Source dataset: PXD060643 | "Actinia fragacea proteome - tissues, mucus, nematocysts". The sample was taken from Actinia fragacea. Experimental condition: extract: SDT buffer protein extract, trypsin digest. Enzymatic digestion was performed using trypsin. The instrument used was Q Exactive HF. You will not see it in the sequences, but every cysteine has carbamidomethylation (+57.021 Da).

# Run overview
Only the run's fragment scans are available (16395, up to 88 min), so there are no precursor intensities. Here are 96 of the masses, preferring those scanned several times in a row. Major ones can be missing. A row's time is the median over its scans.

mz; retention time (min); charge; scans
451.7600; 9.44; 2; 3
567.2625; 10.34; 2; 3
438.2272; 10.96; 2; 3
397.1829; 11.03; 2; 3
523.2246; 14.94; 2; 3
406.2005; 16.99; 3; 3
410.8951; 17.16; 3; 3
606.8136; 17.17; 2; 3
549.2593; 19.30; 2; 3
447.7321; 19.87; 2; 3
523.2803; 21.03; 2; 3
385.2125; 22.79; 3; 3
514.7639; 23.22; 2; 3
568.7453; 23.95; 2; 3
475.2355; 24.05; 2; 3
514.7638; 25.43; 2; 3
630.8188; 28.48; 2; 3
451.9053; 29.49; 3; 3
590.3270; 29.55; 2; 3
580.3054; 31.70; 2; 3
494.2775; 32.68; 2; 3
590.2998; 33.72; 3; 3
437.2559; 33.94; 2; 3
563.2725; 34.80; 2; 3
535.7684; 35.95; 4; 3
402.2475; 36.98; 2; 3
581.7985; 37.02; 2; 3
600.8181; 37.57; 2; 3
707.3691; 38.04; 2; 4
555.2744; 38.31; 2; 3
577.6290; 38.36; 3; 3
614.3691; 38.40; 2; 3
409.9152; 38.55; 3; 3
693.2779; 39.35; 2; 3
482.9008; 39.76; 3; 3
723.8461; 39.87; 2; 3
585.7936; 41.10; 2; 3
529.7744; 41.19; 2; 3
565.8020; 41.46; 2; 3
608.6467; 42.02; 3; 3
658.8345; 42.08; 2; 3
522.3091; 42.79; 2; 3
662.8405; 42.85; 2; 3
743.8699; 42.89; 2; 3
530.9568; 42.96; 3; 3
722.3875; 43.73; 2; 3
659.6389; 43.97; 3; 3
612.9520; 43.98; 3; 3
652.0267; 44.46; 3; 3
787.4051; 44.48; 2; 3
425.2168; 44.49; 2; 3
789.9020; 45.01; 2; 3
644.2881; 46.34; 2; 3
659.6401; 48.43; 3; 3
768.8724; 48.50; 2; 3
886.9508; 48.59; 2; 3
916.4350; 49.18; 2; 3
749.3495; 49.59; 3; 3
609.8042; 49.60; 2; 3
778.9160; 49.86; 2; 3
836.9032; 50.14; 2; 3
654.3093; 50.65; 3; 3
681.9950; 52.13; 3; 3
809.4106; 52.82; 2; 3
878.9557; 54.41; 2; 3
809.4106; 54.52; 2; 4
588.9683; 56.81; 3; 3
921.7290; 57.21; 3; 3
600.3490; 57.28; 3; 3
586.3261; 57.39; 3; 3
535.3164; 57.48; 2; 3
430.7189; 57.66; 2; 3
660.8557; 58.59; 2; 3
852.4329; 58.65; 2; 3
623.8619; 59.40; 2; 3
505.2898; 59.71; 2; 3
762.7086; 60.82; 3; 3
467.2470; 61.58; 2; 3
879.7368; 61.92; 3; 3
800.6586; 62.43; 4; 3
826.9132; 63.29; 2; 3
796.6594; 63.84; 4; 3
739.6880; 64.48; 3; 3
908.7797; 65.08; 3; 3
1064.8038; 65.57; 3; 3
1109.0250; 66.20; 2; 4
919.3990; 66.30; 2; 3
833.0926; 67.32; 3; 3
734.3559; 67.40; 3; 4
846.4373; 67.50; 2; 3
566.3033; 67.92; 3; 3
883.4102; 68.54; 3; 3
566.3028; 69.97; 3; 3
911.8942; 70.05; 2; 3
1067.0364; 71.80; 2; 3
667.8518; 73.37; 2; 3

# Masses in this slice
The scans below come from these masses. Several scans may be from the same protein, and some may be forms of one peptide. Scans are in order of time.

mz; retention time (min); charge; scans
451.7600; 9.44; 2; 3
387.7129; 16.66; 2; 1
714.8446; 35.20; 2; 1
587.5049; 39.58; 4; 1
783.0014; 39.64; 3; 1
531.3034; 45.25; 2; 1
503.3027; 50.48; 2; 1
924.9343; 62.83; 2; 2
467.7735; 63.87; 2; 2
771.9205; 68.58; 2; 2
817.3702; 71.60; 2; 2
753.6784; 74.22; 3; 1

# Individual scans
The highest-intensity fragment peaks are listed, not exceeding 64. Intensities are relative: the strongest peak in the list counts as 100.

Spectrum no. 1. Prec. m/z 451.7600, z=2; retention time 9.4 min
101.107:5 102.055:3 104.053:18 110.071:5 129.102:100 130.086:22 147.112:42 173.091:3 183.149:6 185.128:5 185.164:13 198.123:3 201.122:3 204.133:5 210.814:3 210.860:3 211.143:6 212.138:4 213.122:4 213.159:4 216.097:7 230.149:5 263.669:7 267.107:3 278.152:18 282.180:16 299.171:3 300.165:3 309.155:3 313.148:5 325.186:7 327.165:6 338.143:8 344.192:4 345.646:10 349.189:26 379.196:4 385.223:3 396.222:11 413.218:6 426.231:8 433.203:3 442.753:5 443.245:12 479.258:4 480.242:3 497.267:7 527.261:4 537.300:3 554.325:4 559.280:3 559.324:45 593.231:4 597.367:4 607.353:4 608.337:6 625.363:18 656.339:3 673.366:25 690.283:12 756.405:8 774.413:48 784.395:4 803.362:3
Sequences that fit:
1) KTNPIAMK (0.99)
Fragment matches: 101.107 = a1, 104.053 = Imm-M, 129.102 = y1-H2O, 130.086 = y1-NH3, 147.112 = y1, 183.149 = internal PI-CO, 185.128 = internal IA, 211.143 = internal PI, 212.138 = b2-H2O, 213.122 = b2-NH3, 216.097 = internal TN, 230.149 = b2, 278.152 = y2, 282.180 = internal PIA, 313.148 = internal TNP, 325.186 = internal NPI, 327.165 = b3-NH3, 344.192 = b3, 349.189 = y3, 379.196 = y7-NH3^2, 396.222 = internal NPIA, 413.218 = internal PIAM, 426.231 = internal TNPI, 442.753 = p-H2O^2, 443.245 = p-NH3^2, 537.300 = b5-NH3, 554.325 = b5, 559.324 = y5, 597.367 = a6, 607.353 = b6-H2O, 608.337 = b6-NH3, 625.363 = b6, 656.339 = y6-NH3, 673.366 = y6, 756.405 = b7, 774.413 = y7

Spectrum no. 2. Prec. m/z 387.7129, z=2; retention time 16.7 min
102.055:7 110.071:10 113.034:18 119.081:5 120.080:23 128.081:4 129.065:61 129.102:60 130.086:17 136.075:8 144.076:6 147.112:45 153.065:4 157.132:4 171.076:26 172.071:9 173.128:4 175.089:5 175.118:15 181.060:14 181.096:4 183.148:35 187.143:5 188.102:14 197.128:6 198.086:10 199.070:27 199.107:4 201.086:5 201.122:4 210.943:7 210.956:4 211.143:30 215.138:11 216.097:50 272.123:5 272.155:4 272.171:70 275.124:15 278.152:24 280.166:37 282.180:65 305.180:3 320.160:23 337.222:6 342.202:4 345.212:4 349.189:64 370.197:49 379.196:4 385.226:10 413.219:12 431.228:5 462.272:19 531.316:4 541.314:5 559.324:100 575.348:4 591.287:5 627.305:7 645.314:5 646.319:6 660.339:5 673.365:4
Compared with scan 1, this peptide measures about 128.09 Da lighter. Recurring here: scan 1's y1, y2, y3, y5 and y6. Shifted by that mass: that scan's b3 to 216.097 (b2 here).
Sequences that fit:
1) TNPIAMK (0.99)
Fragment matches: 129.102 = y1-H2O, 130.086 = y1-NH3, 147.112 = y1, 188.102 = a2, 198.086 = b2-H2O, 199.070 = b2-NH3, 216.097 = b2, 278.152 = y2, 280.166 = y5^2, 282.180 = internal PIA, 349.189 = y3, 379.196 = p-NH3^2, 413.219 = internal PIAM, 462.272 = y4, 559.324 = y5, 673.365 = y6

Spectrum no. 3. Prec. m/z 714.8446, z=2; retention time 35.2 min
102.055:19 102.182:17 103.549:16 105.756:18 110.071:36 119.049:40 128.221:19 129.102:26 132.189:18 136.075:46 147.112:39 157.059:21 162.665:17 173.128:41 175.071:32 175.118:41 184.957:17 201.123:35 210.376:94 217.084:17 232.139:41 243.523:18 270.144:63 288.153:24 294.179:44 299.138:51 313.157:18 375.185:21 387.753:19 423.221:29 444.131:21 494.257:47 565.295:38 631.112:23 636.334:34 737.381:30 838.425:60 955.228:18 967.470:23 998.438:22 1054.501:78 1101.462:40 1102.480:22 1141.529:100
Sequences that fit:
1) SSLSSETTAAAEFK (0.99)
Fragment matches: 102.055 = Imm-E, 129.102 = y1-H2O, 147.112 = y1, 157.059 = b2-H2O, 173.128 = internal SL-CO, 175.071 = b2, 201.123 = internal SL, 270.144 = b3-H2O, 288.153 = b3, 294.179 = y2, 375.185 = b4, 423.221 = y3, 494.257 = y4, 565.295 = y5, 636.334 = y6, 737.381 = y7, 838.425 = y8, 967.470 = y9, 1054.501 = y10, 1141.529 = y11

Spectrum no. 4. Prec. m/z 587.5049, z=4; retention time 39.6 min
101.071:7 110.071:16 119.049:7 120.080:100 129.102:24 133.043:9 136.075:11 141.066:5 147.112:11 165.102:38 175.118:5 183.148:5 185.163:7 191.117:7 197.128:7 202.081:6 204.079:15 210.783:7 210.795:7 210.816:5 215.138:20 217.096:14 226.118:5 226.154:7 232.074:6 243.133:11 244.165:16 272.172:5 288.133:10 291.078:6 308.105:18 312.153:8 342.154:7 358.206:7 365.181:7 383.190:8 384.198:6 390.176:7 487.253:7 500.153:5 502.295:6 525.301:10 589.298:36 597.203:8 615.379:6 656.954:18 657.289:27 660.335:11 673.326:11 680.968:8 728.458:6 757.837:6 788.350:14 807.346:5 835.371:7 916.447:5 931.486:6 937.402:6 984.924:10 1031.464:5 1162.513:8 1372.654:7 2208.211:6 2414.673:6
Sequences that fit:
1) FCAPSDHCPIMDKDWENPK (0.99)
Fragment matches: 110.071 = Imm-H, 120.080 = Imm-F, 129.102 = y1-H2O, 133.043 = Imm-C(cam), 147.112 = y1, 226.154 = y2-H2O, 244.165 = y2, 308.105 = b2, 358.206 = y3, 487.253 = y4, 500.153 = internal SDHC, 597.203 = internal PSDHC, 656.954 = y16^3, 657.289 = y16^3 M+1, 673.326 = y5, 757.837 = y12-H2O^2, 788.350 = y6, 835.371 = y13^2, 916.447 = y7, 984.924 = y16^2, 1031.464 = y8, 1162.513 = y9, 1372.654 = y11

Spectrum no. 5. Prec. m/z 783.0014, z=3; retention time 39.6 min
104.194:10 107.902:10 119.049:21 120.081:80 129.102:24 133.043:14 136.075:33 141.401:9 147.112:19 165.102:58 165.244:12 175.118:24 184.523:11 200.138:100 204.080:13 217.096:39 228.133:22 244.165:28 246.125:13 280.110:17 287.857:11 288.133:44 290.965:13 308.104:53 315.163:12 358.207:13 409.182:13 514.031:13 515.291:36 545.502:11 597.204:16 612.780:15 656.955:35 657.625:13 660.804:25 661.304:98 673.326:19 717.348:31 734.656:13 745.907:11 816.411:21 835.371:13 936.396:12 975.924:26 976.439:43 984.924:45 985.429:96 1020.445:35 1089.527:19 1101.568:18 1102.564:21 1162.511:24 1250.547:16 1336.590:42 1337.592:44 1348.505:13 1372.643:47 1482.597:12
Same neutral mass as scan 4, at another charge and at about the same time. The peaks in common include scan 4's y2, y3, y5, y9, y11, y13^2, y16^2 and y16^3.
Sequences that fit:
1) FCAPSDHCPIMDKDWENPK (0.99)
Fragment matches: 120.081 = Imm-F, 129.102 = y1-H2O, 133.043 = Imm-C(cam), 147.112 = y1, 244.165 = y2, 280.110 = a2, 308.104 = b2, 358.207 = y3, 597.204 = internal PSDHC, 656.955 = y16^3, 673.326 = y5, 835.371 = y13^2, 936.396 = y15^2, 975.924 = y16-H2O^2, 984.924 = y16^2, 985.429 = y16^2 M+1, 1020.445 = y17^2, 1162.511 = y9, 1372.643 = y11

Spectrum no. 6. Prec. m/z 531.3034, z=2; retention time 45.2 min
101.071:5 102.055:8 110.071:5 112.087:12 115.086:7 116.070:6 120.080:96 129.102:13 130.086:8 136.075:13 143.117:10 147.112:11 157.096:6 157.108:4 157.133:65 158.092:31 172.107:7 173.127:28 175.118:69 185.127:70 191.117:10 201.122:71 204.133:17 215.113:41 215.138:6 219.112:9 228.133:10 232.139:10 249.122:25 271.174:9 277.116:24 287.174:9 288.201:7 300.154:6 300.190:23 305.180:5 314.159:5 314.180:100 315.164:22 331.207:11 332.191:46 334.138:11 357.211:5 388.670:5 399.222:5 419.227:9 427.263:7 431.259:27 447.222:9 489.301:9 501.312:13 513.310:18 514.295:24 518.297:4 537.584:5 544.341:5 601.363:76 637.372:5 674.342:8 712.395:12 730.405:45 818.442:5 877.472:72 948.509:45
Sequences that fit:
1) IAFEGLVQGK (0.99)
Fragment matches: 101.071 = Imm-Q, 102.055 = Imm-E, 120.080 = Imm-F, 129.102 = y1-H2O, 130.086 = y1-NH3, 147.112 = y1, 157.133 = a2, 185.127 = b2, 191.117 = internal AF-CO, 204.133 = y2, 219.112 = internal AF, 228.133 = internal VQ, 249.122 = internal FE-CO, 277.116 = internal FE, 300.154 = internal EGL, 314.180 = b3-H2O, 315.164 = y3-NH3, 332.191 = b3, 334.138 = internal FEG, 399.222 = internal EGLV, 431.259 = y4, 447.222 = internal FEGL, 544.341 = y5, 601.363 = y6, 712.395 = b7-H2O, 730.405 = b7, 877.472 = y8, 948.509 = y9

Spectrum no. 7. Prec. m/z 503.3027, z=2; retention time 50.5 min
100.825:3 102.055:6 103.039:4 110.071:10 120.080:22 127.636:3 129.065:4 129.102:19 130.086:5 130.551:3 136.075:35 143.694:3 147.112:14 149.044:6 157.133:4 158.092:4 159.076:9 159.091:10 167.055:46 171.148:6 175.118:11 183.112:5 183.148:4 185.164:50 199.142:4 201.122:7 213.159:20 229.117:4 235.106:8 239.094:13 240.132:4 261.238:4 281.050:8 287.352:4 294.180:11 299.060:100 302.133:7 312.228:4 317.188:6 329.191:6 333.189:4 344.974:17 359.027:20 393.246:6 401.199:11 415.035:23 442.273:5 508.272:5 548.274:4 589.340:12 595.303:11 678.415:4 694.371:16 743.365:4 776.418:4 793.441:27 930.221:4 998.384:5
Sequences that fit:
1) VIVVSDVFK (0.99)
Fragment matches: 120.080 = Imm-F, 129.102 = y1-H2O, 130.086 = y1-NH3, 147.112 = y1, 185.164 = a2, 213.159 = b2, 294.180 = y2, 302.133 = internal VSD, 312.228 = b3, 393.246 = y3, 401.199 = internal VVSD, 508.272 = y4, 595.303 = y5, 694.371 = y6, 776.418 = y7-NH3, 793.441 = y7

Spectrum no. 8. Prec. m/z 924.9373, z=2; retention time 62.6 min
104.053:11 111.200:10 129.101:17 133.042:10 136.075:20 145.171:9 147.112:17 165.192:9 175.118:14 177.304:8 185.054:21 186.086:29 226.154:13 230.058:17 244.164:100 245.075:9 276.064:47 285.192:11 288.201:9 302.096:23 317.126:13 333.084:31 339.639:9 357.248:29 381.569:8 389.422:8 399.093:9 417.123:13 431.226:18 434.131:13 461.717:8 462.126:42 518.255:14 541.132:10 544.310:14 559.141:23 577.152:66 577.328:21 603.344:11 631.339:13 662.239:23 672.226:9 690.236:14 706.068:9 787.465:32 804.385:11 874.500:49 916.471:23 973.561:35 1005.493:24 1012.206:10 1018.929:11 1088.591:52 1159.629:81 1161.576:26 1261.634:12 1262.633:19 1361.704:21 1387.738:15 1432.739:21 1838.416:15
Sequences that fit:
1) CDGEDLADVSPIGYIPK (0.99)
Fragment matches: 129.101 = y1-H2O, 133.042 = a1, 136.075 = Imm-Y, 147.112 = y1, 226.154 = y2-H2O, 244.164 = y2, 245.075 = internal ED, 276.064 = b2, 302.096 = internal DGE, 333.084 = b3, 357.248 = y3, 417.123 = internal DGED, 431.226 = internal PIGY, 434.131 = a4, 462.126 = b4, 544.310 = internal PIGYI, 559.141 = b5-H2O, 577.152 = b5, 577.328 = y5, 662.239 = a6, 672.226 = b6-H2O, 690.236 = b6, 787.465 = y7, 874.500 = y8, 973.561 = y9, 1088.591 = y10, 1159.629 = y11, 1387.738 = y13

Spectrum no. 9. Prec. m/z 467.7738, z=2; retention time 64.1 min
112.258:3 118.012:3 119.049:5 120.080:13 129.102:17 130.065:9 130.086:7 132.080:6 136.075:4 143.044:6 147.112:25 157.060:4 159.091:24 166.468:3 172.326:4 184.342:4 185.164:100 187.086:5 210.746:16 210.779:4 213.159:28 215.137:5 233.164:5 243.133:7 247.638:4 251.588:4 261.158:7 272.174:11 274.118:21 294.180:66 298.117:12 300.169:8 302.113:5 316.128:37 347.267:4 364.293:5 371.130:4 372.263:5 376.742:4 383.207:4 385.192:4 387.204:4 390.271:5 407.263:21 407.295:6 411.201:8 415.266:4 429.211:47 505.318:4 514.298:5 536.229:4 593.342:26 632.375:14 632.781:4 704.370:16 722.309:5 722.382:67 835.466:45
Sequences that fit:
1) VLEWIFK (0.99)
Fragment matches: 120.080 = Imm-F, 129.102 = y1-H2O, 130.086 = y1-NH3, 147.112 = y1, 159.091 = Imm-W, 185.164 = a2, 213.159 = b2, 215.137 = internal LE-CO, 233.164 = internal IF-CO, 243.133 = internal LE, 261.158 = internal IF, 272.174 = internal WI-CO, 294.180 = y2, 298.117 = internal EW-H2O, 300.169 = internal WI, 316.128 = internal EW, 407.263 = y3, 411.201 = internal LEW-H2O, 429.211 = internal LEW, 593.342 = y4, 704.370 = y5-H2O, 722.382 = y5, 835.466 = y6

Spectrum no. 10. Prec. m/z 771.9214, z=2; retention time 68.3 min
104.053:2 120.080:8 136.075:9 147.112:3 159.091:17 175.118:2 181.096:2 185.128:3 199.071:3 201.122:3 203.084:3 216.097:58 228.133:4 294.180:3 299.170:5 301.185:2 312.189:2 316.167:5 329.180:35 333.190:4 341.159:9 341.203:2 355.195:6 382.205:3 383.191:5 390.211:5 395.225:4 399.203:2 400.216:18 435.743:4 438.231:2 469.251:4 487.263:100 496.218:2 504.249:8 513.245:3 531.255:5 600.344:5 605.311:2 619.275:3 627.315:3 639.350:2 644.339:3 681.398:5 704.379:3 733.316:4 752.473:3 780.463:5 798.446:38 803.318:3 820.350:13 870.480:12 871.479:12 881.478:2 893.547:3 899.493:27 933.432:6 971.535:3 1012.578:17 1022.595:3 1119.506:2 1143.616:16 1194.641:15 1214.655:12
Sequences that fit:
1) TNLAMLTPTIPGWK (0.99)
Fragment matches: 104.053 = Imm-M, 147.112 = y1, 159.091 = Imm-W, 185.128 = internal LA, 199.071 = b2-NH3, 203.084 = internal AM, 216.097 = b2, 228.133 = internal NL, 294.180 = internal LTP-H2O, 299.170 = internal NLA, 301.185 = a3, 312.189 = internal LTP, 316.167 = y2-NH3, 329.180 = b3, 333.190 = y2, 341.159 = internal PGW, 382.205 = b4-H2O, 383.191 = b4-NH3, 390.211 = y3, 400.216 = b4, 469.251 = y4-H2O, 487.263 = y4, 513.245 = b5-H2O, 531.255 = b5, 600.344 = y5, 627.315 = b6-NH3, 644.339 = b6, 798.446 = y7, 881.478 = y8-H2O, 899.493 = y8, 1012.578 = y9, 1143.616 = y10, 1214.655 = y11

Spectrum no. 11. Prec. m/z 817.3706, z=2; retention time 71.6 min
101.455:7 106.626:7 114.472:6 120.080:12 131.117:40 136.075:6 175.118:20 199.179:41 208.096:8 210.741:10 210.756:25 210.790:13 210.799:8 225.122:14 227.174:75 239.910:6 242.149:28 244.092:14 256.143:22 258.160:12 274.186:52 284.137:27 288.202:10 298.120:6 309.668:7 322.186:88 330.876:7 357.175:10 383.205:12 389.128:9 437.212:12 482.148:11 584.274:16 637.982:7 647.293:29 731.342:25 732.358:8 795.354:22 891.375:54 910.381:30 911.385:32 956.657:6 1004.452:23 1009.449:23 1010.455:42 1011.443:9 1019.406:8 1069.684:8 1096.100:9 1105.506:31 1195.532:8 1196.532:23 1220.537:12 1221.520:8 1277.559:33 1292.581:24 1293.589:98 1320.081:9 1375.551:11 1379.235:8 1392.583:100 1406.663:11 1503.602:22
Sequences that fit:
1) IQDGDTLCFFDFR (0.99)
Fragment matches: 120.080 = Imm-F, 175.118 = y1, 225.122 = b2-NH3, 242.149 = b2, 322.186 = y2, 357.175 = b3, 389.128 = internal DGDT, 437.212 = y3, 584.274 = y4, 731.342 = y5, 891.375 = y6, 1004.452 = y7, 1105.506 = y8, 1220.537 = y9, 1277.559 = y10, 1375.551 = y11-NH3, 1392.583 = y11, 1503.602 = y12-NH3

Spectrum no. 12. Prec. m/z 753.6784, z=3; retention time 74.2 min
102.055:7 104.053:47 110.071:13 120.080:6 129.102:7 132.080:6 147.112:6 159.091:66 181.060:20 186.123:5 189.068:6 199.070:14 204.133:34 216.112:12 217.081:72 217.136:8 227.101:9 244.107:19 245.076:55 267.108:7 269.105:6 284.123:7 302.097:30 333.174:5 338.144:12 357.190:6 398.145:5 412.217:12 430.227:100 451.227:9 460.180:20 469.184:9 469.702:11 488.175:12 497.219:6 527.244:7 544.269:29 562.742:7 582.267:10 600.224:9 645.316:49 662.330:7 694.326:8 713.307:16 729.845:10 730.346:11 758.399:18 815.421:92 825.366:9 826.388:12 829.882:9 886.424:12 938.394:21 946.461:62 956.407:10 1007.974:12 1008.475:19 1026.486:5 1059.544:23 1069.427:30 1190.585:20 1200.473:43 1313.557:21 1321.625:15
Sequences that fit:
1) DEGWLAEHMMIMGLTNPEGK (0.99)
Fragment matches: 102.055 = Imm-E, 104.053 = Imm-M, 110.071 = Imm-H, 129.102 = y1-H2O, 147.112 = y1, 159.091 = Imm-W, 186.123 = y2-H2O, 189.068 = internal MG, 204.133 = y2, 216.112 = internal GW-CO, 217.081 = a2, 227.101 = internal PE, 244.107 = internal GW, 245.076 = b2, 267.108 = internal EH, 269.105 = internal HM, 284.123 = internal PEG, 302.097 = b3, 333.174 = y3, 338.144 = internal AEH, 357.190 = internal GWL, 398.145 = internal EHM, 412.217 = y4-H2O, 430.227 = y4, 451.227 = internal LAEH, 460.180 = a4, 469.184 = internal AEHM, 469.702 = b8^2, 488.175 = b4, 527.244 = y5-NH3, 544.269 = y5, 645.316 = y6, 729.845 = y13^2, 730.346 = y13^2 M+1, 758.399 = y7, 815.421 = y8, 829.882 = y15^2, 886.424 = y16^2, 938.394 = b8, 946.461 = y9, 1007.974 = y18^2, 1008.475 = y18^2 M+1, 1059.544 = y10, 1069.427 = b9, 1190.585 = y11, 1200.473 = b10, 1313.557 = b11, 1321.625 = y12

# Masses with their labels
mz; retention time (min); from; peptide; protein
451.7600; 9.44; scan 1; KTNPIAMK; phosphoenolpyruvate carboxykinase (GTP) (A0A6P8IMW7)
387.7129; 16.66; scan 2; TNPIAMK; phosphoenolpyruvate carboxykinase (GTP) (A0A6P8IMW7)
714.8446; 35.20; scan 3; SSLSSETTAAAEFK; phosphoenolpyruvate carboxykinase (GTP) (A0A6P8IMW7)
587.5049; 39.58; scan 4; FCAPSDHCPIMDKDWENPK; phosphoenolpyruvate carboxykinase (GTP) (A0A6P8IMW7)
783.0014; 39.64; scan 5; FCAPSDHCPIMDKDWENPK; phosphoenolpyruvate carboxykinase (GTP) (A0A6P8IMW7)
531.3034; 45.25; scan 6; IAFEGLVQGK; 2,3-bisphosphoglycerate-independent phosphoglycerate mutase (A0A6P8IKM3)
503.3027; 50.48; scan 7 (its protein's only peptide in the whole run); VIVVSDVFK; Uncharacterized protein LOC116293952 (A0A6P8HQD1) (rests on one peptide)
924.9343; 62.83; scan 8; CDGEDLADVSPIGYIPK; phosphoenolpyruvate carboxykinase (GTP) (A0A6P8IMW7)
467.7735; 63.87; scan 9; VLEWIFK; phosphoenolpyruvate carboxykinase (GTP) (A0A6P8IMW7)
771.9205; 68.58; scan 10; TNLAMLTPTIPGWK; phosphoenolpyruvate carboxykinase (GTP) (A0A6P8IMW7)
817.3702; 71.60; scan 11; IQDGDTLCFFDFR; 2,3-bisphosphoglycerate-independent phosphoglycerate mutase (A0A6P8IKM3)
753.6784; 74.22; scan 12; DEGWLAEHMMIMGLTNPEGK; phosphoenolpyruvate carboxykinase (GTP) (A0A6P8IMW7)

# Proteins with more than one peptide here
- Scans 1, 2, 3, 4, 5, 8, 9, 10 and 12: 8 peptides of phosphoenolpyruvate carboxykinase (GTP) (LOC116303070, A0A6P8IMW7, Actinia tenebrosa). These scans cover residues 280-299, 314-327, 365-372, 428-446, 480-493, 557-563 and 565-581 of its 644 residues.
- Scans 6 and 11: 2 peptides of 2,3-bisphosphoglycerate-independent phosphoglycerate mutase (LOC116302246, A0A6P8IKM3, Actinia tenebrosa). These scans cover residues 204-213 and 254-266 of its 515 residues.